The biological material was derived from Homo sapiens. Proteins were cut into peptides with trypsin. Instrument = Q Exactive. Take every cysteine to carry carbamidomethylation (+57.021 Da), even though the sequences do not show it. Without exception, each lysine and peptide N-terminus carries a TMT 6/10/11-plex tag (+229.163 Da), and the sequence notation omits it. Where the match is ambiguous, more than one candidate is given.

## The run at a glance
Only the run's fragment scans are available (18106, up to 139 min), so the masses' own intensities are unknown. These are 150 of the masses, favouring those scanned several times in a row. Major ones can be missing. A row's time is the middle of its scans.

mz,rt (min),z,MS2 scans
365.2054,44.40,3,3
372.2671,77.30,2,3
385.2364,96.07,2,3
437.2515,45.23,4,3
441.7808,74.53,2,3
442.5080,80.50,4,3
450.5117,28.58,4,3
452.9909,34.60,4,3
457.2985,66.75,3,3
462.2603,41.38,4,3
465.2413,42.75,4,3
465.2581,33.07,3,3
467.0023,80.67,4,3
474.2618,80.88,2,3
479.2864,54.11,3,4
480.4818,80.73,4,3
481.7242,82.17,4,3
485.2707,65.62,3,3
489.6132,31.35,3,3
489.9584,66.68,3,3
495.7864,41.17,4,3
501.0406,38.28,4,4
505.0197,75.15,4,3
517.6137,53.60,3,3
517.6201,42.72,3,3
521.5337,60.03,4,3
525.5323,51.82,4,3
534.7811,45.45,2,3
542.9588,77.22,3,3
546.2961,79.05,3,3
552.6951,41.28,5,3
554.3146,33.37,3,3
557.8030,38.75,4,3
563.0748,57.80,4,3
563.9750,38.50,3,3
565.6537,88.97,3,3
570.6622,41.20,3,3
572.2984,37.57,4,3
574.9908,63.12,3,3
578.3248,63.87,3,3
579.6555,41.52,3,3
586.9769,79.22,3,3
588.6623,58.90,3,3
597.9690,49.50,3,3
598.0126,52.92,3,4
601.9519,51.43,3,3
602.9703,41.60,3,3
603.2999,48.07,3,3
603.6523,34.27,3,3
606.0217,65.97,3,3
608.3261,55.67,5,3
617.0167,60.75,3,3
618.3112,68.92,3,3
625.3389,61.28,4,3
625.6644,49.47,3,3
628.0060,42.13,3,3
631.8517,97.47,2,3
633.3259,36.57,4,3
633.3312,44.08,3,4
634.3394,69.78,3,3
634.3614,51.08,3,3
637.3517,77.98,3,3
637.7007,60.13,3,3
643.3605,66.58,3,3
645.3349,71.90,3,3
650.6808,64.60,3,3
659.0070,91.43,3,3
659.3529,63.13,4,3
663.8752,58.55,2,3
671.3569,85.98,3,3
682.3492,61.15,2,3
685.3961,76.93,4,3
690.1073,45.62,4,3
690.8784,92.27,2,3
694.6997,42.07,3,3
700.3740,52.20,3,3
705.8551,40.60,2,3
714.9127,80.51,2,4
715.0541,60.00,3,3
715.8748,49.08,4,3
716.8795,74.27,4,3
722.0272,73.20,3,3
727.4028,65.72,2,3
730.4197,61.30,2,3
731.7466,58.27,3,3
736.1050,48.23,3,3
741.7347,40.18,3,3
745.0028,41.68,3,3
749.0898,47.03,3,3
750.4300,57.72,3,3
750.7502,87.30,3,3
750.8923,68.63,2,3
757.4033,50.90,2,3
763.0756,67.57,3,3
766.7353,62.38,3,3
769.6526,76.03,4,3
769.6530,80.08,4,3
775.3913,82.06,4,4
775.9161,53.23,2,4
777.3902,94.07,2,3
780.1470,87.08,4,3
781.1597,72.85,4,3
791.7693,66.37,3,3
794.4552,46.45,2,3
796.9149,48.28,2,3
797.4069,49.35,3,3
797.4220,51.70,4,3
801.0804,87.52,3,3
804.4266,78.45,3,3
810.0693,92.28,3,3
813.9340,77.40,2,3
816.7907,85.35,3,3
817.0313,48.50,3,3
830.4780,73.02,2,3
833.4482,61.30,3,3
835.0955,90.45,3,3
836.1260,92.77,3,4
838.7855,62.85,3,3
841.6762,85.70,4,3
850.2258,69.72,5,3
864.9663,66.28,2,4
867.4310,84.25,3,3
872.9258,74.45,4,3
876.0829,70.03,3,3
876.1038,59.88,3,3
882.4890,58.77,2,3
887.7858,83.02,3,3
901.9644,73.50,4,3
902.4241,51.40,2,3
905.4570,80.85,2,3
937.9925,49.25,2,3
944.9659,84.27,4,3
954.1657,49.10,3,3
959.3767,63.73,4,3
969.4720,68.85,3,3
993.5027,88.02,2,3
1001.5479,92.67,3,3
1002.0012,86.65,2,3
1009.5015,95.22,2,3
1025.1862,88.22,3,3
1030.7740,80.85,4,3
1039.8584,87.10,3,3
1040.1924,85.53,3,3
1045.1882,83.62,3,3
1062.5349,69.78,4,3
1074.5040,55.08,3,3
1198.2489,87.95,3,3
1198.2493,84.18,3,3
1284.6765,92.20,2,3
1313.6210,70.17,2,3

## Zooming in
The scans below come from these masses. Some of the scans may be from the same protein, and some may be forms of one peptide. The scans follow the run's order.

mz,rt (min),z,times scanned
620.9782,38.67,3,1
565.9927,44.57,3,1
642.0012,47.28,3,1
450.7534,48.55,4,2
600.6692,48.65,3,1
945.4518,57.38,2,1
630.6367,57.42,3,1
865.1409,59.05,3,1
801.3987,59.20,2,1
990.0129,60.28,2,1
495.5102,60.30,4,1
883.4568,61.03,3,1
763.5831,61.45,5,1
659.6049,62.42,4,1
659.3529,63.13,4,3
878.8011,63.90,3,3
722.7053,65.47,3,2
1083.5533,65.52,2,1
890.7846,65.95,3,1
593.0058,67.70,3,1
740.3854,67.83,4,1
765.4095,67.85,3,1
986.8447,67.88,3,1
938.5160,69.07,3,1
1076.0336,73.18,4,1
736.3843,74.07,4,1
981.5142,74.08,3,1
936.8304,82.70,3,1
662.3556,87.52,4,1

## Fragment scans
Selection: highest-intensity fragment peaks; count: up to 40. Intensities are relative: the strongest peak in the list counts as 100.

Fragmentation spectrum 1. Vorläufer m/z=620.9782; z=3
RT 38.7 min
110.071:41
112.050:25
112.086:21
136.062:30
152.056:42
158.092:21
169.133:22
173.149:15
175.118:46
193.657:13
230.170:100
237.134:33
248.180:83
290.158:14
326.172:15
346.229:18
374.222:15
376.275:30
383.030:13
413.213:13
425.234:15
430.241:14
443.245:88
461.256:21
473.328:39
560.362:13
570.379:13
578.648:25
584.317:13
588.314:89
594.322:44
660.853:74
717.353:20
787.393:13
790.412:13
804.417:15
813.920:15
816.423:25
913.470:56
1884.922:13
Explained peaks: 175.118: y1+; 430.241: y4+; 588.314: y6+; 717.353: y7+; 816.423: y8+; 913.470: y9+; 660.853: y13++; 374.222: b2+; 158.092: y1-NH3+; 413.213: y4-NH3+; 443.245: b3-H3PO4+; 346.229: a2+; 326.172: int. PVE; 112.086: R-NH3 immonium; 230.170: cleaved tag
Peptide: GSS(+79.97)PGPRPVEGTPASR [firm, 99%]
Source protein: Chromatin assembly factor 1 subunit B (CHAF1B, Q13112)

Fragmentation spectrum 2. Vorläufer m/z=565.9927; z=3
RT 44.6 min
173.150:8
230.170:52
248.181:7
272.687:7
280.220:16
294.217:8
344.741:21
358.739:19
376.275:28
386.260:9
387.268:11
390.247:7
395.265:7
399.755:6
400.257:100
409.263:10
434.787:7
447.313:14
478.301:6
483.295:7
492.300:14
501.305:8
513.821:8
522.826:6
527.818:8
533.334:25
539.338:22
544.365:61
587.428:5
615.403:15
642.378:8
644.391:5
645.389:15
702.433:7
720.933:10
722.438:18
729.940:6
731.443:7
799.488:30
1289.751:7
Explained peaks: 376.275: y1+; 447.313: y2+; 544.365: y3+; 272.687: y3++; 615.403: y4+; 702.433: y5+; 799.488: y6+; 587.428: b1+; 294.217: b1++; 358.739: b2++; 400.257: b3-H3PO4++; 492.300: b5-H3PO4++; 527.818: b6-H3PO4++; 533.334: precursor-H3PO4+++; 230.170: cleaved tag
Peptide: KET(+79.97)PSAPAK [firm, 99%]
Source protein: Centromere protein F (CENPF, P49454)

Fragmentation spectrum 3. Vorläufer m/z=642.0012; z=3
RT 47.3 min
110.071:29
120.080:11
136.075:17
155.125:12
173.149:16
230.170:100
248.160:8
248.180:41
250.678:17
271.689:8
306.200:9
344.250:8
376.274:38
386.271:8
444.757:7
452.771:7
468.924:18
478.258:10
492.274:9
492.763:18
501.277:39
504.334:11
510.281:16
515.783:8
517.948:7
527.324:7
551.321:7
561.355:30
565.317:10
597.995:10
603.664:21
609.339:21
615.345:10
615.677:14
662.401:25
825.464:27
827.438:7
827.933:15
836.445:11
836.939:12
Explained peaks: 376.274: y1+; 504.334: y2+; 561.355: y3+; 662.401: y4+; 825.464: y5+; 386.271: b1+; 271.689: b2++; 306.200: b3-H3PO4++; 501.277: b6-H3PO4++; 609.339: precursor-H3PO4+++; 120.080: F immonium; 136.075: Y immonium; 230.170: cleaved tag
Peptide: RRS(+79.97)FQDYTGQK [good, 90%]
Source protein: Zinc finger CCHC domain-containing protein 17 (ZCCHC17, Q9NP64)

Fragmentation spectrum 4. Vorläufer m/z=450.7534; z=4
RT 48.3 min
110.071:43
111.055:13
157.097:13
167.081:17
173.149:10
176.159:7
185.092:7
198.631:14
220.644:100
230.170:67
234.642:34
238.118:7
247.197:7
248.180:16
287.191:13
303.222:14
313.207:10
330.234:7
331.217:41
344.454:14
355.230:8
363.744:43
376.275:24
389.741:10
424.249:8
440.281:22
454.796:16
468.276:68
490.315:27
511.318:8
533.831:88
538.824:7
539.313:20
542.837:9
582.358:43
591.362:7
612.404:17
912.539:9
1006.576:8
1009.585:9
Explained peaks: 376.275: y1+; 363.744: y4++; 331.217: b1+; 468.276: b2+; 234.642: b2++; 539.313: b3+; 612.404: y3-NH3+; 355.230: y4-NH3++; 454.796: y6-H3PO4++; 490.315: y7-H3PO4++; 533.831: y8-H3PO4++; 582.358: y9-H3PO4++; 303.222: a1+; 440.281: a2+; 511.318: a3+; 157.097: int. PS-CO; 167.081: int. PS-H2O; 185.092: int. PS; 110.071: H immonium; 230.170: cleaved tag
Peptide: THAPSALS(+79.97)PPRK [firm, 99%]
Source protein: Trinucleotide repeat-containing gene 18 protein (TNRC18, O15417)

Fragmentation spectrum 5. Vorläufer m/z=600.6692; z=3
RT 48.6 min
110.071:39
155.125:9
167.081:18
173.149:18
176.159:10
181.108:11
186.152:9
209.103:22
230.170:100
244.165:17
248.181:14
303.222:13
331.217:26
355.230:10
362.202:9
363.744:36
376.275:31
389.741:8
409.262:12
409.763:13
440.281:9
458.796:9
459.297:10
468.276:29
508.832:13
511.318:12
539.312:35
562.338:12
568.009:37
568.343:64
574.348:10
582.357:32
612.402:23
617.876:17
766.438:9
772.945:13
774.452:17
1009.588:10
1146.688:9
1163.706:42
The same neutral mass as scan 4, at another charge and at about the same time. The peaks in common include scan 4's b1+, b2+, b3+, y1+ and y4++.
Explained peaks: 376.275: y1+; 363.744: y4++; 331.217: b1+; 468.276: b2+; 539.312: b3+; 362.202: b5++; 612.402: y3-NH3+; 355.230: y4-NH3++; 1163.706: y9-H3PO4+; 582.357: y9-H3PO4++; 617.876: y10-H3PO4++; 303.222: a1+; 440.281: a2+; 511.318: a3+; 568.009: precursor-H3PO4+++; 181.108: int. HA-CO; 209.103: int. HA; 110.071: H immonium; 230.170: cleaved tag; 568.343: precursor-H3PO4+++ M+1
Peptide: THAPSALS(+79.97)PPRK [good, 90%]; else THAPS(+79.97)ALSPPRK [speculative, 5%]
Localization is not certain.
Source protein: Trinucleotide repeat-containing gene 18 protein (TNRC18, O15417)

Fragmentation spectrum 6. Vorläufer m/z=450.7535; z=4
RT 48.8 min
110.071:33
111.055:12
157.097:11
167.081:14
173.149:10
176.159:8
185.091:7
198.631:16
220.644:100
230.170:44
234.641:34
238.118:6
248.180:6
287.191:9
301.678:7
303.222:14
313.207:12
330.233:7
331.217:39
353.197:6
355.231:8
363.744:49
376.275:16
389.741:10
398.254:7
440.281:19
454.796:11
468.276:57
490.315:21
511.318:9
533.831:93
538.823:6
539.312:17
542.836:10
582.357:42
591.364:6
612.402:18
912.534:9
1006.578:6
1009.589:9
The same precursor as scan 4. Recurring here: scan 4's b1+, b2+, b2++, b3+, y1+ and y4++.
Explained peaks: 376.275: y1+; 363.744: y4++; 331.217: b1+; 468.276: b2+; 234.641: b2++; 539.312: b3+; 612.402: y3-NH3+; 355.231: y4-NH3++; 398.254: y5-H3PO4++; 454.796: y6-H3PO4++; 490.315: y7-H3PO4++; 533.831: y8-H3PO4++; 582.357: y9-H3PO4++; 353.197: b5-H2O++; 303.222: a1+; 440.281: a2+; 511.318: a3+; 157.097: int. PS-CO; 167.081: int. PS-H2O; 185.091: int. PS; 110.071: H immonium; 230.170: cleaved tag
Peptide: THAPSALS(+79.97)PPRK [firm, 99%]
Source protein: Trinucleotide repeat-containing gene 18 protein (TNRC18, O15417)

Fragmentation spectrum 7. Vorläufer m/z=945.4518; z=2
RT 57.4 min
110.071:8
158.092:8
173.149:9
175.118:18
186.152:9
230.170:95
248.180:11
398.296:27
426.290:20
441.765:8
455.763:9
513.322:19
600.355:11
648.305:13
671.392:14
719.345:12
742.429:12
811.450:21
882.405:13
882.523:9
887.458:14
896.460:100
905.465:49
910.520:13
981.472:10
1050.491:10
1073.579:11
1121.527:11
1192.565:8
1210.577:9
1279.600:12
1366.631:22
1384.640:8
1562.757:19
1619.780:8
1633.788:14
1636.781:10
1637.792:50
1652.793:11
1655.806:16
Explained peaks: 175.118: y1+; 648.305: y8+; 719.345: y9+; 882.405: y10+; 981.472: y11+; 426.290: b2+; 513.322: b3+; 600.355: b4+; 671.392: b5+; 742.429: b6+; 158.092: y1-NH3+; 1050.491: y12-H3PO4+; 1121.527: y13-H3PO4+; 1192.565: y14-H3PO4+; 1279.600: y15-H3PO4+; 1366.631: y16-H3PO4+; 811.450: b7-H3PO4+; 910.520: b8-H3PO4+; 1073.579: b9-H3PO4+; 398.296: a2+; 896.460: precursor-H3PO4++; 230.170: cleaved tag
Peptide: PVSSAAS(+79.97)VYAGAGGSGSR [firm, 98%]
Source protein: Keratin, type I cytoskeletal 18 (KRT18, P05783) (or a close relative)

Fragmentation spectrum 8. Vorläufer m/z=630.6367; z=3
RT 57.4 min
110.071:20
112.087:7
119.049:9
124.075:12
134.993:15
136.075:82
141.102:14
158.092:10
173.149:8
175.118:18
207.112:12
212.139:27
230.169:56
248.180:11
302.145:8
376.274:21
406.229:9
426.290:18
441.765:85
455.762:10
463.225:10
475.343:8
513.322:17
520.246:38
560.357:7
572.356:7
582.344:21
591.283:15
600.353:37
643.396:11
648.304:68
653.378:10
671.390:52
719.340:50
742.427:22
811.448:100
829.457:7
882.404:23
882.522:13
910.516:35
The same neutral mass as scan 7, at another charge and at about the same time. Shared peaks include that scan's b3+, b4+, b5+, b6+, y1+, y8+, y9+ and y10+.
Explained peaks: 175.118: y1+; 463.225: y5+; 520.246: y6+; 591.283: y7+; 648.304: y8+; 719.340: y9+; 882.404: y10+; 426.290: b2+; 513.322: b3+; 600.353: b4+; 671.390: b5+; 742.427: b6+; 158.092: y1-NH3+; 302.145: y3-NH3+; 582.344: b4-H2O+; 653.378: b5-H2O+; 811.448: b7-H3PO4+; 910.516: b8-H3PO4+; 572.356: a4+; 643.396: a5+; 112.087: R-NH3 immonium; 136.075: Y immonium; 230.169: cleaved tag
Peptide: PVSSAAS(+79.97)VYAGAGGSGSR [firm, 99%]
Source protein: Keratin, type I cytoskeletal 18 (KRT18, P05783) (or a close relative)

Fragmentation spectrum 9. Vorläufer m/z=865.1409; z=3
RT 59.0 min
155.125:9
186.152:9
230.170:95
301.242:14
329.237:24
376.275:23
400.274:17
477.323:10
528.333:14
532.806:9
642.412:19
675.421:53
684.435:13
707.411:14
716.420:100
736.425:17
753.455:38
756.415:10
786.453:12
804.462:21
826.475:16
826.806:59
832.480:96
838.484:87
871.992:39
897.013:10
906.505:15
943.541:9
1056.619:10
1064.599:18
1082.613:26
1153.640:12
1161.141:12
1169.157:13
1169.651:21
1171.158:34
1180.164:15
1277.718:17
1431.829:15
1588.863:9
Explained peaks: 376.275: y1+; 477.323: y2+; 675.421: y4+; 804.462: y5+; 1431.829: y11+; 716.420: y11++; 871.992: y14++; 329.237: b1+; 400.274: b2+; 528.333: b3+; 684.435: b4+; 786.453: y5-H2O+; 943.541: y6-NH3+; 1056.619: y7-NH3+; 707.411: y11-H2O++; 906.505: y15-H3PO4++; 753.455: b5-H3PO4+; 1064.599: b8-H3PO4+; 532.806: b8-H3PO4++; 301.242: a1+; 832.480: precursor-H3PO4+++; 230.170: cleaved tag
Peptide: VAQRS(+79.97)PVDSGTILREPTTK [firm, 99%]
Source protein: Centromere protein F (CENPF, P49454)

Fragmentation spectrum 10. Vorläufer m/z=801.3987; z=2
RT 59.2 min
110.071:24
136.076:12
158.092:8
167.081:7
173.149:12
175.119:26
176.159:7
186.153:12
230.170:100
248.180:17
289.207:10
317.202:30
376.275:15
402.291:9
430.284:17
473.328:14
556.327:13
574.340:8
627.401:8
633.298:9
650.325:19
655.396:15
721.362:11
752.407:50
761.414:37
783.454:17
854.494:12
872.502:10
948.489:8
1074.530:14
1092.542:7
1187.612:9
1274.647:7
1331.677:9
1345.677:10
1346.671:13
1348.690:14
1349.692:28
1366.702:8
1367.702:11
Explained peaks: 175.119: y1+; 650.325: y6+; 721.362: y7+; 948.489: y9+; 317.202: b1+; 430.284: b2+; 158.092: y1-NH3+; 633.298: y6-NH3+; 1074.530: y11-H3PO4+; 1187.612: y12-H3PO4+; 556.327: b4-H3PO4+; 655.396: b5-H3PO4+; 783.454: b6-H3PO4+; 854.494: b7-H3PO4+; 289.207: a1+; 402.291: a2+; 752.407: precursor-H3PO4++; 136.076: Y immonium; 230.170: cleaved tag
Peptide: SLGS(+79.97)VQAPSYGAR [firm, 99%]
Source protein: Keratin, type I cytoskeletal 18 (KRT18, P05783) (or a close relative)

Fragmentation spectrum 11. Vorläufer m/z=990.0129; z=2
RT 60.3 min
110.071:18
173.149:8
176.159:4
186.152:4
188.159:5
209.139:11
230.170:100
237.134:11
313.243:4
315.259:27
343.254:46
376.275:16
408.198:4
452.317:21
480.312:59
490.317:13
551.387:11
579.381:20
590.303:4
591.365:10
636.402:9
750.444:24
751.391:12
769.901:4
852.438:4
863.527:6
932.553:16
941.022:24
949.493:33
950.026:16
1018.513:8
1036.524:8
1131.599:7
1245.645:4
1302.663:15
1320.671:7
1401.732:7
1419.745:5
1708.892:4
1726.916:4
Explained peaks: 376.275: y1+; 490.317: y2+; 591.365: y3+; 751.391: y4+; 852.438: y5+; 949.493: y6+; 343.254: b1+; 480.312: b2+; 579.381: b3+; 636.402: b4+; 750.444: b5+; 863.527: b6+; 1018.513: y7-H3PO4+; 1131.599: y8-H3PO4+; 1245.645: y9-H3PO4+; 1302.663: y10-H3PO4+; 1401.732: y11-H3PO4+; 769.901: y12-H3PO4++; 932.553: b7-H3PO4+; 315.259: a1+; 452.317: a2+; 551.387: a3+; 941.022: precursor-H3PO4++; 209.139: int. HV-CO; 237.134: int. HV; 408.198: int. HVGN; 110.071: H immonium; 230.170: cleaved tag
Peptide: LHVGNIS(+79.97)PTCTNK [firm, 99%]
Source protein: RNA-binding protein 4 (RBM4, Q9BWF3)

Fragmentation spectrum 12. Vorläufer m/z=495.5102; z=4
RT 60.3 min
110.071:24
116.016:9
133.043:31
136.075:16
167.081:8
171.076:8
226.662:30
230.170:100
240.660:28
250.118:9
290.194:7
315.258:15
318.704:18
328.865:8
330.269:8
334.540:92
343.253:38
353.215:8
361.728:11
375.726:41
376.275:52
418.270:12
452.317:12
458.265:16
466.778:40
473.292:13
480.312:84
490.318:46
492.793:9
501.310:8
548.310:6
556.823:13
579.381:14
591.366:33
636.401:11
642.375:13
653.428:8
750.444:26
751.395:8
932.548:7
The same neutral mass as scan 11, in a different charge state and at about the same time. The peaks in common include scan 11's b2+, b3+, b4+, b5+, y1+, y2+, y3+ and y4+.
Explained peaks: 376.275: y1+; 490.318: y2+; 591.366: y3+; 751.395: y4+; 343.253: b1+; 480.312: b2+; 240.660: b2++; 579.381: b3+; 290.194: b3++; 636.401: b4+; 318.704: b4++; 750.444: b5+; 375.726: b5++; 473.292: y2-NH3+; 932.548: b7-H3PO4+; 466.778: b7-H3PO4++; 315.258: a1+; 452.317: a2+; 110.071: H immonium; 133.043: C(cam) immonium; 230.170: cleaved tag
Peptide: LHVGNIS(+79.97)PTCTNK [firm, 98%]
Source protein: RNA-binding protein 4 (RBM4, Q9BWF3)

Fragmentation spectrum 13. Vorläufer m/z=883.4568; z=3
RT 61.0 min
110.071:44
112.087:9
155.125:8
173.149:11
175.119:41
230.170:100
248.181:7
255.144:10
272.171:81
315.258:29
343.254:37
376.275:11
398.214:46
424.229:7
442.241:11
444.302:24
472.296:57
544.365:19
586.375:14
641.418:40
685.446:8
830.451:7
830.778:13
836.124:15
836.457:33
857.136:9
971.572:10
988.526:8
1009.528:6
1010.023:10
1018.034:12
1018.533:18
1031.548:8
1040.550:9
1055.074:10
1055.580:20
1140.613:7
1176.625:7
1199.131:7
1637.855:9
Explained peaks: 175.119: y1+; 272.171: y2+; 343.254: b1+; 472.296: b2+; 1055.074: b17++; 255.144: y2-NH3+; 442.241: y4-H3PO4+; 315.258: a1+; 444.302: a2+; 112.087: R-NH3 immonium; 230.170: cleaved tag; 1055.580: b17++ M+1
Peptide: LEPGGFGEKPVRPGGGDTS(+79.97)PR [fair, 80%]; else LEPGGFGEKPVRPGGGDT(+79.97)SPR [speculative, 5%]
Localization is not certain.
Source protein: Protein PRRC2B (PRRC2B, Q5JSZ5)

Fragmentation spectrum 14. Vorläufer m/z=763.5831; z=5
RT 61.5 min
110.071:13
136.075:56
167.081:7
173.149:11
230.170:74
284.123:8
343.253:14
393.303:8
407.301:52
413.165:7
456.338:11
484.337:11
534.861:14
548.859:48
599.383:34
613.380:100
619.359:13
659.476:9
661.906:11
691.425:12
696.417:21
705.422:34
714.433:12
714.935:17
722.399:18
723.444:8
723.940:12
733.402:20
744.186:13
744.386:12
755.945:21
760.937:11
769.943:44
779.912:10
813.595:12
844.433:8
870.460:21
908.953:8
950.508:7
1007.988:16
Explained peaks: 619.359: y3+; 733.402: y4+; 870.460: y5+; 722.399: y8++; 779.912: y9++; 844.433: y10++; 908.953: y11++; 343.253: b1+; 456.338: b2+; 813.595: b3+; 407.301: b3++; 484.337: b5++; 548.859: b6++; 613.380: b7++; 661.906: b8++; 705.422: b9++; 769.943: b10++; 1007.988: y13-H3PO4++; 696.417: b9-H2O++; 760.937: b10-H2O++; 950.508: b13-H3PO4++; 284.123: int. PGE; 413.165: int. PGEE; 110.071: H immonium; 136.075: Y immonium; 230.170: cleaved tag
Peptide: LLKPGEEPSEYT(+79.97)DEEDTKDHNKQD [tentative, 55%]; else LLKPGEEPSEY(+79.97)TDEEDTKDHNKQD [speculative, 30%]; else LLKPGEEPS(+79.97)EYTDEEDTKDHNKQD [speculative, 15%]
Localization is not certain.
Source protein: Membrane-associated progesterone receptor component 2 (PGRMC2, O15173)

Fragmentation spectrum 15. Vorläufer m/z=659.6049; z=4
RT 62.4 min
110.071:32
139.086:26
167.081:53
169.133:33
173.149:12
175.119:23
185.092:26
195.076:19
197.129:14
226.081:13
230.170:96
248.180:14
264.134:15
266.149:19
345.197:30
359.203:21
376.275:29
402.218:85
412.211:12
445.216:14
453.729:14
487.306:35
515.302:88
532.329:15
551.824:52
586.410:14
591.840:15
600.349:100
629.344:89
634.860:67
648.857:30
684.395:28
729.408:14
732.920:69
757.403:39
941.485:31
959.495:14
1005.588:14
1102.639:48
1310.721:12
Explained peaks: 175.119: y1+; 359.203: y3+; 1005.588: y7+; 1102.639: y8+; 551.824: y8++; 600.349: y9++; 345.197: b1+; 402.218: b2+; 515.302: b3+; 629.344: b4+; 757.403: b5+; 959.495: b7+; 591.840: y9-NH3++; 684.395: y11-H3PO4++; 732.920: y12-H3PO4++; 941.485: b7-H2O+; 487.306: a3+; 729.408: a5+; 634.860: precursor-H3PO4++++; 167.081: int. PS-H2O; 169.133: int. PV-CO; 185.092: int. PS; 197.129: int. PV; 230.170: cleaved tag
Peptide: DGLNQTTIPVS(+79.97)PPSTTKPSR selected as M+1 [firm, 99%]
Source protein: La-related protein 4 (LARP4, Q71RC2)

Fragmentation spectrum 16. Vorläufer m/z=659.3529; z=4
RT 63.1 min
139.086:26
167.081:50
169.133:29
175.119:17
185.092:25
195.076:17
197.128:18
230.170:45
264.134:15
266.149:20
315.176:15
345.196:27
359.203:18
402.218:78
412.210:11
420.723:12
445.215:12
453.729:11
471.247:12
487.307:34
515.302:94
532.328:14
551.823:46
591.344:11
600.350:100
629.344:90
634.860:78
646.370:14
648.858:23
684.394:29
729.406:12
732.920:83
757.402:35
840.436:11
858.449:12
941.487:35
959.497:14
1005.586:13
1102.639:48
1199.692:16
Explained peaks: 175.119: y1+; 359.203: y3+; 1005.586: y7+; 1102.639: y8+; 551.823: y8++; 1199.692: y9+; 600.350: y9++; 345.196: b1+; 402.218: b2+; 515.302: b3+; 629.344: b4+; 757.402: b5+; 858.449: b6+; 959.497: b7+; 591.344: y9-H2O++; 684.394: y11-H3PO4++; 732.920: y12-H3PO4++; 840.436: b6-H2O+; 941.487: b7-H2O+; 487.307: a3+; 729.406: a5+; 634.860: precursor-H3PO4++++; 167.081: int. PS-H2O; 169.133: int. PV-CO; 185.092: int. PS; 197.128: int. PV; 230.170: cleaved tag
Peptide: DGLNQTTIPVS(+79.97)PPSTTKPSR [firm, 99%]
Source protein: La-related protein 4 (LARP4, Q71RC2)

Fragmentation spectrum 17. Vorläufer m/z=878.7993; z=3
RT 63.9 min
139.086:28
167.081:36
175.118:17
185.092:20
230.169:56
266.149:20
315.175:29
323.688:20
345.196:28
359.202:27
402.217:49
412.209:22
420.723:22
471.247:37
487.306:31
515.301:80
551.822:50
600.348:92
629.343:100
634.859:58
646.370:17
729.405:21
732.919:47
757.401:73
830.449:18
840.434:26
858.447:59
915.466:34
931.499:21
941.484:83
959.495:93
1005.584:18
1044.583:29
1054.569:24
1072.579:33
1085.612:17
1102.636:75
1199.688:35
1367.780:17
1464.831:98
Same neutral mass as scan 16, in a different charge state. Shared peaks include that scan's b7+, y1+, y3+, y7+, y8+, y8++, y9+ and y9++.
Explained peaks: 175.118: y1+; 359.202: y3+; 1005.584: y7+; 1102.636: y8+; 551.822: y8++; 1199.688: y9+; 600.348: y9++; 345.196: b1+; 402.217: b2+; 515.301: b3+; 629.343: b4+; 757.401: b5+; 858.447: b6+; 959.495: b7+; 1072.579: b8+; 1085.612: y8-NH3+; 634.859: y10-H3PO4++; 1367.780: y11-H3PO4+; 1464.831: y12-H3PO4+; 732.919: y12-H3PO4++; 840.434: b6-H2O+; 941.484: b7-H2O+; 1054.569: b8-H2O+; 487.306: a3+; 729.405: a5+; 830.449: a6+; 931.499: a7+; 1044.583: a8+; 167.081: int. PS-H2O; 185.092: int. PS; 230.169: cleaved tag
Peptide: DGLNQTTIPVS(+79.97)PPSTTKPSR [firm, 99%]
Source protein: La-related protein 4 (LARP4, Q71RC2)

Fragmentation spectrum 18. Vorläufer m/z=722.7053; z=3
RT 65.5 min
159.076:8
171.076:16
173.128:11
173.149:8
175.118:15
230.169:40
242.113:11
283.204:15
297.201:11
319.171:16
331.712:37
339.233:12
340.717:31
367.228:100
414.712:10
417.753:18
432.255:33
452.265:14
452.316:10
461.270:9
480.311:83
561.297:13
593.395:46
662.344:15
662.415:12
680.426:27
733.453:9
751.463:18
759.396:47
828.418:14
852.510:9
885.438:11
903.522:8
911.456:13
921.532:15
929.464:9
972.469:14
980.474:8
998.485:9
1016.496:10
Explained peaks: 175.118: y1+; 319.171: y3+; 432.255: y4+; 561.297: y5+; 662.344: y6+; 759.396: y7+; 367.228: b1+; 480.311: b2+; 593.395: b3+; 297.201: b3++; 680.426: b4+; 340.717: b4++; 751.463: b5+; 852.510: b6+; 828.418: y8-H3PO4+; 414.712: y8-H3PO4++; 929.464: y9-H3PO4+; 1016.496: y10-H3PO4+; 662.415: b4-H2O+; 331.712: b4-H2O++; 733.453: b5-H2O+; 417.753: b6-H2O++; 921.532: b7-H2O+; 461.270: b7-H2O++; 339.233: a1+; 452.316: a2+; 159.076: int. SA; 230.169: cleaved tag
Peptide: HIISATSLSTS(+79.97)PTELGSR [good, 95%]
Source protein: Protein PRRC2B (PRRC2B, Q5JSZ5)

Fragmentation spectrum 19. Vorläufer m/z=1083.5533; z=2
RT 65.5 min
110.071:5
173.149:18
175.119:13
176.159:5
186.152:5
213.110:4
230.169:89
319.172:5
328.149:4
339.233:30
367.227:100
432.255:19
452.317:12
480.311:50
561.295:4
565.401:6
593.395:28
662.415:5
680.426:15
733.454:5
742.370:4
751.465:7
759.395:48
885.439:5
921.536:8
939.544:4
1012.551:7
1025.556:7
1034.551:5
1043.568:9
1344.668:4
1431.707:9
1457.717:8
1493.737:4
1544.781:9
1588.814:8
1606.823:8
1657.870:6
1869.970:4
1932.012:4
The same neutral mass as scan 18, in a different charge state and at about the same time. Shared peaks include that scan's b3+, b4+, b5+, y1+, y3+, y4+, y5+ and y7+.
Explained peaks: 175.119: y1+; 319.172: y3+; 432.255: y4+; 561.295: y5+; 759.395: y7+; 367.227: b1+; 480.311: b2+; 593.395: b3+; 680.426: b4+; 751.465: b5+; 939.544: b7+; 742.370: y7-NH3+; 1588.814: y16-H3PO4+; 662.415: b4-H2O+; 733.454: b5-H2O+; 921.536: b7-H2O+; 339.233: a1+; 452.317: a2+; 565.401: a3+; 1034.551: precursor-H3PO4++; 328.149: int. PTE; 110.071: H immonium; 230.169: cleaved tag
Peptide: HIISATSLSTS(+79.97)PTELGSR [fair, 75%]; else HIISATSLS(+79.97)TSPTELGSR [speculative, 15%]; else HIISATSLST(+79.97)SPTELGSR [speculative, 5%]
Localization is not certain.
Source protein: Protein PRRC2B (PRRC2B, Q5JSZ5)

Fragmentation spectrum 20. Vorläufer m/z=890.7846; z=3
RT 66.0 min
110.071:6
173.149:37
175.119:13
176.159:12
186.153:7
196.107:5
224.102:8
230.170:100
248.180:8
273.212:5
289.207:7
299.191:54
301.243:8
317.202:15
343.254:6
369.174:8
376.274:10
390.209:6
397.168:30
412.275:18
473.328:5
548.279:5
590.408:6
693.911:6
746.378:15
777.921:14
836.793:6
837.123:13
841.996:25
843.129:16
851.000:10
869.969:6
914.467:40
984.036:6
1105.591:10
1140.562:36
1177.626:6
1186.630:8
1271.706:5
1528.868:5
Explained peaks: 175.119: y1+; 390.209: y4+; 548.279: y6+; 746.378: y8+; 914.467: y10+; 1140.562: y12+; 397.168: b1+; 369.174: a1+; 230.170: cleaved tag
Peptide: S(+79.97)PFGGLGTM(+15.99)KPEPAPTSAGASR [good, 90%]
Source protein: Trinucleotide repeat-containing gene 18 protein (TNRC18, O15417)

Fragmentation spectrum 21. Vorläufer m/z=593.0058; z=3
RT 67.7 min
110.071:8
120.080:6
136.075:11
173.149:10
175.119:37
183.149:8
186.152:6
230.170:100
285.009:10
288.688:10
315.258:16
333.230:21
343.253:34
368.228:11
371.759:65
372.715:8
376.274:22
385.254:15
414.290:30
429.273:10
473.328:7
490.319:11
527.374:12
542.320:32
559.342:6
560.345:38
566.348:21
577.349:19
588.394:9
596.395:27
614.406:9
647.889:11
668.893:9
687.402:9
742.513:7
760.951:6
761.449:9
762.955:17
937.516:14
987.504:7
Explained peaks: 175.119: y1+; 385.254: y3+; 742.513: y4+; 371.759: y4++; 429.273: y5++; 542.320: y7++; 343.253: b1+; 414.290: b2+; 527.374: b3+; 368.228: y3-NH3+; 668.893: y10-H3PO4++; 596.395: b4-H3PO4+; 937.516: b7-H3PO4+; 647.889: b8-H3PO4++; 315.258: a1+; 560.345: precursor-H3PO4+++; 230.170: cleaved tag
Peptide: LALS(+79.97)PEDKPIR [firm, 99%]
Source protein: Trinucleotide repeat-containing gene 18 protein (TNRC18, O15417)

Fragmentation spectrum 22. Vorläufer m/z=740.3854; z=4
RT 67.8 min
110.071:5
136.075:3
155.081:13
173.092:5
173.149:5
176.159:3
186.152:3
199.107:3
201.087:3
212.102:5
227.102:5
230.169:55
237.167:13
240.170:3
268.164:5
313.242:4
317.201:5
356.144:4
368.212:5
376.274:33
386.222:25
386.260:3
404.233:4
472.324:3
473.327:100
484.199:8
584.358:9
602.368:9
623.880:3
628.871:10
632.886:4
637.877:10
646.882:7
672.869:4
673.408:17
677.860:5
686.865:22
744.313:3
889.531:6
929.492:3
Explained peaks: 376.274: y1+; 473.327: y2+; 237.167: y2++; 602.368: y3+; 673.408: y4+; 317.201: b1+; 484.199: b2+; 744.313: b4+; 686.865: b8++; 584.358: y3-H2O+; 386.222: b2-H3PO4+; 637.877: b8-H3PO4++; 677.860: b8-H2O++; 155.081: int. GP; 173.092: int. AE-CO; 199.107: int. PE-CO; 201.087: int. AE; 212.102: int. GPG; 227.102: int. PE; 268.164: int. PGL; 356.144: int. PEE; 889.531: int. PYGTLK; 136.075: Y immonium; 230.169: cleaved tag
Peptide: SS(+79.97)PYGTLKPEEM(+15.99)SGPGLAEPK [fair, 80%]
Source protein: Protein PRRC2B (PRRC2B, Q5JSZ5), if the peptide is right

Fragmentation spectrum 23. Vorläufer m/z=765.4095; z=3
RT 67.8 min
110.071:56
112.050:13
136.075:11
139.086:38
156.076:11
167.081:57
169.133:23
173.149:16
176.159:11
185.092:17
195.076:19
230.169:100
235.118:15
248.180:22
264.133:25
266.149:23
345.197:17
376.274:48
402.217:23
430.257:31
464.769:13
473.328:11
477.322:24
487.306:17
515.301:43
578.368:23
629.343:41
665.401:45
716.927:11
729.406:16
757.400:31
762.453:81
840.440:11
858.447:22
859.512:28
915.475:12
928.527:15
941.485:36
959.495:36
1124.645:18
Relative to scan 17, this peptide measures about 340.17 Da lighter. Shared peaks include scan 17's b1+, b2+, b3+, b4+, b5+, b6+ and b7+. Shifted by that mass, divided by the ion's charge: that scan's y7+ to 665.401 (y4+ here), y8+ to 762.453 (y5+ here), y9+ to 859.512 (y6+ here), y9++ to 430.257 (y6++ here).
Explained peaks: 376.274: y1+; 477.322: y2+; 578.368: y3+; 665.401: y4+; 762.453: y5+; 859.512: y6+; 430.257: y6++; 345.197: b1+; 402.217: b2+; 515.301: b3+; 629.343: b4+; 757.400: b5+; 858.447: b6+; 959.495: b7+; 928.527: y7-H3PO4+; 464.769: y7-H3PO4++; 1124.645: y9-H3PO4+; 840.440: b6-H2O+; 941.485: b7-H2O+; 487.306: a3+; 729.406: a5+; 167.081: int. PS-H2O; 185.092: int. PS; 230.169: cleaved tag
Peptide: DGLNQTTIPVS(+79.97)PPSTTK [firm, 99%]
Source protein: La-related protein 4 (LARP4, Q71RC2)

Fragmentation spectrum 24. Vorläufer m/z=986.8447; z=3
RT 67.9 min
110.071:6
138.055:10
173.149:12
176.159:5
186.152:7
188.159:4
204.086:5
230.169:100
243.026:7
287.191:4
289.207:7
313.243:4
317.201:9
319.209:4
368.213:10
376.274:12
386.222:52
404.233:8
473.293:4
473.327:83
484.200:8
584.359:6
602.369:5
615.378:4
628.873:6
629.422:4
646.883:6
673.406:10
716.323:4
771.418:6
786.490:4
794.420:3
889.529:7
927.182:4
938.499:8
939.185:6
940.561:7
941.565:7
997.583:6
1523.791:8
Explained peaks: 376.274: y1+; 473.327: y2+; 602.369: y3+; 673.406: y4+; 786.490: y5+; 940.561: y7+; 997.583: y8+; 317.201: b1+; 404.233: b2+; 646.883: b8++; 584.359: y3-H2O+; 386.222: b2-H2O+; 289.207: a1+; 473.293: a3+; 889.529: int. PYGTLK; 230.169: cleaved tag; 941.565: y7+ M+1
Peptide: SSPYGTLKPEEM(+15.99)S(+79.97)GPGLAEPK [fair, 75%]; else SS(+79.97)PYGTLKPEEM(+15.99)SGPGLAEPK [speculative, 15%]; else SSPYGT(+79.97)LKPEEM(+15.99)SGPGLAEPK [speculative, 5%]
Localization is not certain.
Source protein: Protein PRRC2B (PRRC2B, Q5JSZ5)

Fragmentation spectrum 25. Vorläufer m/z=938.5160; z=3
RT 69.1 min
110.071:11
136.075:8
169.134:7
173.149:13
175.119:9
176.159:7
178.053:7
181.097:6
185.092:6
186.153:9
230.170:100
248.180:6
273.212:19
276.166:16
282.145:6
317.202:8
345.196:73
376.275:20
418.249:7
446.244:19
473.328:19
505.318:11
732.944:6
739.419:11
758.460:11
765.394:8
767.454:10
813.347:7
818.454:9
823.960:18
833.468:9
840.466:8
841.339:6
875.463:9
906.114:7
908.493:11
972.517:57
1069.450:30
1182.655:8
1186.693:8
Explained peaks: 376.275: y1+; 505.318: y2+; 875.463: y6+; 972.517: y7+; 1182.655: y9+; 345.196: b1+; 739.419: b5+; 840.466: b6+; 732.944: b10++; 767.454: b11-H3PO4++; 317.202: a1+; 282.145: int. PPS; 230.170: cleaved tag
Peptide: DPPSITPAVKS(+79.97)PLPGPSEEK [firm, 98%]
Source protein: Chromatin assembly factor 1 subunit B (CHAF1B, Q13112)

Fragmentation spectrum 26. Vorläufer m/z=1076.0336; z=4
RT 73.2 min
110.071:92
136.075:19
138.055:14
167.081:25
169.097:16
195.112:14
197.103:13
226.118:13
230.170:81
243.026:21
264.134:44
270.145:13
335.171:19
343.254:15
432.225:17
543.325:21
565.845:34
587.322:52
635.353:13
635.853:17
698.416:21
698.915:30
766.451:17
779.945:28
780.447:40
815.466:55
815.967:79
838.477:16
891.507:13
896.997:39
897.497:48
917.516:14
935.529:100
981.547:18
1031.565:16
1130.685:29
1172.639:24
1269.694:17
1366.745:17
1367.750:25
Explained peaks: 543.325: y5+; 838.477: y8+; 935.529: y9+; 343.254: b1+; 587.322: b3+; 1130.685: b6+; 565.845: b6++; 698.416: b9++; 779.945: b10++; 815.466: b11++; 896.997: b12++; 1031.565: b15++; 917.516: y9-H2O+; 1172.639: y12-H3PO4+; 1269.694: y13-H3PO4+; 635.353: y13-H3PO4++; 1366.745: y14-H3PO4+; 169.097: int. PA; 195.112: int. PP; 270.145: int. PAT; 110.071: H immonium; 136.075: Y immonium; 230.170: cleaved tag; 635.853: y13-H3PO4++ M+1; 698.915: b9++ M+1; 780.447: b10++ M+1; 815.967: b11++ M+1; 897.497: b12++ M+1; 1367.750: y14-H3PO4+ M+1
Peptide: LEDVSKPPAYAYPATPSSHPTS(+79.97)PPPAS(+79.97)PPPTPGITR selected as M+2 [tentative, 40%]; else LEDVSKPPAYAYPATPSS(+79.97)HPTSPPPAS(+79.97)PPPTPGITR selected as M+2 [speculative, 20%]; else LEDVSKPPAYAYPATPS(+79.97)SHPTSPPPAS(+79.97)PPPTPGITR selected as M+2 [speculative, 10%]; else LEDVSKPPAYAYPAT(+79.97)PSSHPTSPPPAS(+79.97)PPPTPGITR selected as M+2 [speculative, 10%]
Localization is not certain.
Source protein: Trinucleotide repeat-containing gene 18 protein (TNRC18, O15417), if the peptide is right

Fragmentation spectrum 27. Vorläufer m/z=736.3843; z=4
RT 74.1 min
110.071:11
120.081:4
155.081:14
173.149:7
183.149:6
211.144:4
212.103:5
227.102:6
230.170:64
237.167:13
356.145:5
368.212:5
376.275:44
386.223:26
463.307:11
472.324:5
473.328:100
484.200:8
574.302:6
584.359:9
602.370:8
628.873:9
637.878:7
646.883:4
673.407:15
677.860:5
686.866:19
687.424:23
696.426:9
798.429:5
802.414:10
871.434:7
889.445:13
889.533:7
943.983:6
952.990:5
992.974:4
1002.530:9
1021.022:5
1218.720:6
Explained peaks: 376.275: y1+; 473.328: y2+; 237.167: y2++; 602.370: y3+; 673.407: y4+; 484.200: b2+; 686.866: b8++; 584.359: y3-H2O+; 386.223: b2-H3PO4+; 637.878: b8-H3PO4++; 677.860: b8-H2O++; 952.990: b14-H3PO4++; 992.974: b14-H2O++; 155.081: int. GP; 212.103: int. GPG; 227.102: int. PE; 356.145: int. PEE; 889.533: int. PYGTLK; 230.170: cleaved tag
Peptide: SS(+79.97)PYGTLKPEEMSGPGLAEPK [fair, 75%]; else S(+79.97)SPYGTLKPEEMSGPGLAEPK [speculative, 15%]
Localization is not certain.
Source protein: Protein PRRC2B (PRRC2B, Q5JSZ5)

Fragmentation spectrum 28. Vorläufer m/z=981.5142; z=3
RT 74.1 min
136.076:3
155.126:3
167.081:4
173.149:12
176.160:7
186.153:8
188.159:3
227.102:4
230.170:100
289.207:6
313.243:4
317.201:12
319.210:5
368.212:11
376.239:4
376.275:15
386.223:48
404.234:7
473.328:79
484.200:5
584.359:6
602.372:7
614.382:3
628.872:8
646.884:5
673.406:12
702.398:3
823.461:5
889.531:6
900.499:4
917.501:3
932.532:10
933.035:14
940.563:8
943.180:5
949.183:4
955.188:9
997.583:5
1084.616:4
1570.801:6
Explained peaks: 376.275: y1+; 473.328: y2+; 602.372: y3+; 673.406: y4+; 940.563: y7+; 997.583: y8+; 1084.616: y9+; 1570.801: y13+; 317.201: b1+; 484.200: b2+; 584.359: y3-H2O+; 386.223: b2-H3PO4+; 917.501: b7-H3PO4+; 289.207: a1+; 227.102: int. PE; 889.531: int. PYGTLK; 136.076: Y immonium; 230.170: cleaved tag
Peptide: SS(+79.97)PYGTLKPEEMSGPGLAEPK [fair, 75%]; else SSPYGT(+79.97)LKPEEMSGPGLAEPK [speculative, 20%]
Localization is not certain.
Source protein: Protein PRRC2B (PRRC2B, Q5JSZ5)

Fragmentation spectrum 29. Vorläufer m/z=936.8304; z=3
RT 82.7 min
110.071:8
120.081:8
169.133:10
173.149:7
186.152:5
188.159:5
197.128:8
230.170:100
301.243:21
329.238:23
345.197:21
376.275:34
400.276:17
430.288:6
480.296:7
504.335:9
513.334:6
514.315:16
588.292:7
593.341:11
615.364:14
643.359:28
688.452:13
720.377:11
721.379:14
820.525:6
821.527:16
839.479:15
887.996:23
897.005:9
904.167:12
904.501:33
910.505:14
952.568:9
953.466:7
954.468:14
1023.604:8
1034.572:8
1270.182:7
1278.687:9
Explained peaks: 376.275: y1+; 504.335: y2+; 688.452: y4+; 480.296: y6++; 593.341: y8++; 329.238: b1+; 400.276: b2+; 514.315: b3+; 643.359: b4+; 839.479: b6+; 952.568: b7+; 1023.604: b8+; 1034.572: y17-H3PO4++; 301.243: a1+; 615.364: a4+; 904.167: precursor-H3PO4+++; 120.081: F immonium; 230.170: cleaved tag; 904.501: precursor-H3PO4+++ M+1
Peptide: VANEPVLAFTQGS(+79.97)PERDALQK [fair, 75%]; else VANEPVLAFT(+79.97)QGSPERDALQK [speculative, 20%]
Localization is not certain.
Source protein: Delta-1-pyrroline-5-carboxylate dehydrogenase, mitochondrial (ALDH4A1, P30038)

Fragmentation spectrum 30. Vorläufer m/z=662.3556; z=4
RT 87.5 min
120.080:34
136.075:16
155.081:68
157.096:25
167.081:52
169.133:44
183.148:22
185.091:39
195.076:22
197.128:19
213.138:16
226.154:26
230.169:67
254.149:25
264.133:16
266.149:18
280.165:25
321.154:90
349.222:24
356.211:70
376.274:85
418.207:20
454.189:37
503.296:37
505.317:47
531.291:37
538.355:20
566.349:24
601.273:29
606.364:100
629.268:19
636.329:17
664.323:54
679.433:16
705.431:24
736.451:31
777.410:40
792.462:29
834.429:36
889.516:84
Explained peaks: 376.274: y1+; 505.317: y2+; 606.364: y3+; 705.431: y4+; 792.462: y5+; 889.516: y6+; 454.189: b2+; 664.323: b4+; 777.410: b5+; 834.429: b6+; 356.211: b2-H3PO4+; 566.349: b4-H3PO4+; 679.433: b5-H3PO4+; 736.451: b6-H3PO4+; 636.329: a4+; 155.081: int. GP; 157.096: int. PS-CO; 167.081: int. PS-H2O; 169.133: int. PV-CO; 185.091: int. PS; 197.128: int. PV; 254.149: int. GPV; 629.268: int. PGPS(+79.97)PI; 230.169: cleaved tag
Peptide: GS(+79.97)PLLGPVVPGPS(+79.97)PIPSVTEK [firm, 99%]
Source protein: Centromere protein F (CENPF, P49454)

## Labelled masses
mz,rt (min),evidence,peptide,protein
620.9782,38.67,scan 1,GSS(+79.97)PGPRPVEGTPASR,CHAF1B
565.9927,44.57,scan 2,KET(+79.97)PSAPAK,CENPF
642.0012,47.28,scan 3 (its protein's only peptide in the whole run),RRS(+79.97)FQDYTGQK,ZCCHC17 (rests on one peptide)
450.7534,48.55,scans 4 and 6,THAPSALS(+79.97)PPRK,TNRC18
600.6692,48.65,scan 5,THAPSALS(+79.97)PPRK (site uncertain),TNRC18
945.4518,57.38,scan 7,PVSSAAS(+79.97)VYAGAGGSGSR,KRT18 (or a close relative)
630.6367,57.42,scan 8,PVSSAAS(+79.97)VYAGAGGSGSR,KRT18 (or a close relative)
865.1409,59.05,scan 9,VAQRS(+79.97)PVDSGTILREPTTK,CENPF
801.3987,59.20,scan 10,SLGS(+79.97)VQAPSYGAR,KRT18 (or a close relative)
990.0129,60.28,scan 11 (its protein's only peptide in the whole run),LHVGNIS(+79.97)PTCTNK,RBM4 (rests on one peptide)
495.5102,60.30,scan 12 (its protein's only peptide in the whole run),LHVGNIS(+79.97)PTCTNK,RBM4 (rests on one peptide)
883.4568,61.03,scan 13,LEPGGFGEKPVRPGGGDTS(+79.97)PR (site uncertain),PRRC2B
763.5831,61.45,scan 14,LLKPGEEPSEYT(+79.97)DEEDTKDHNKQD (site uncertain),PGRMC2
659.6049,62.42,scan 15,DGLNQTTIPVS(+79.97)PPSTTKPSR selected as M+1,LARP4
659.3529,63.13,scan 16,DGLNQTTIPVS(+79.97)PPSTTKPSR,LARP4
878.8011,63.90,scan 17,DGLNQTTIPVS(+79.97)PPSTTKPSR,LARP4
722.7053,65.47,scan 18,HIISATSLSTS(+79.97)PTELGSR,PRRC2B
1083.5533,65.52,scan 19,HIISATSLSTS(+79.97)PTELGSR (site uncertain),PRRC2B
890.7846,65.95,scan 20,S(+79.97)PFGGLGTM(+15.99)KPEPAPTSAGASR,TNRC18
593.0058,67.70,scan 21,LALS(+79.97)PEDKPIR,TNRC18
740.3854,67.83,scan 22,SS(+79.97)PYGTLKPEEM(+15.99)SGPGLAEPK (uncertain),"PRRC2B, if the peptide is right"
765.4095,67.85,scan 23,DGLNQTTIPVS(+79.97)PPSTTK,LARP4
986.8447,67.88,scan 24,SSPYGTLKPEEM(+15.99)S(+79.97)GPGLAEPK (site uncertain),PRRC2B
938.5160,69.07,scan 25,DPPSITPAVKS(+79.97)PLPGPSEEK,CHAF1B
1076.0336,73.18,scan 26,LEDVSKPPAYAYPATPSSHPTS(+79.97)PPPAS(+79.97)PPPTPGITR selected as M+2 (only a guess),"TNRC18, if the peptide is right"
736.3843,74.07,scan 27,SS(+79.97)PYGTLKPEEMSGPGLAEPK (site uncertain),PRRC2B
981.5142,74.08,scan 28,SS(+79.97)PYGTLKPEEMSGPGLAEPK (site uncertain),PRRC2B
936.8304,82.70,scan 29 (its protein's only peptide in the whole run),VANEPVLAFTQGS(+79.97)PERDALQK (site uncertain),ALDH4A1 (rests on one peptide)
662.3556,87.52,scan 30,GS(+79.97)PLLGPVVPGPS(+79.97)PIPSVTEK,CENPF

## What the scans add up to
- Scans 1 and 25: 2 peptides of Chromatin assembly factor 1 subunit B (CHAF1B, Q13112). These scans cover residues 408-423 and 448-467 of its 559 residues.
- Scans 2, 9 and 30: 3 peptides of Centromere protein F (CENPF, P49454). These scans cover residues 1539-1547, 2899-2919 and 3050-3068 of its 3114 residues.
- Scans 4, 5, 6, 20 and 21: 3 peptides of Trinucleotide repeat-containing gene 18 protein (TNRC18, O15417). These scans cover residues 611-632, 1124-1134 and 1533-1544 of its 2968 residues. Scan 26 may belong here too.
- Scans 7, 8 and 10: 2 peptides of Keratin, type I cytoskeletal 18 (KRT18, P05783). These scans cover residues 15-45 of its 430 residues.
- Scans 13, 18, 19, 24, 27 and 28: 3 peptides of Protein PRRC2B (PRRC2B, Q5JSZ5). These scans cover residues 216-233, 1435-1455 and 1690-1710 of its 2229 residues. Scan 22 may belong here too.
- Scans 15, 16, 17 and 23: 2 peptides of La-related protein 4 (LARP4, Q71RC2). These scans cover residues 573-592 of its 724 residues.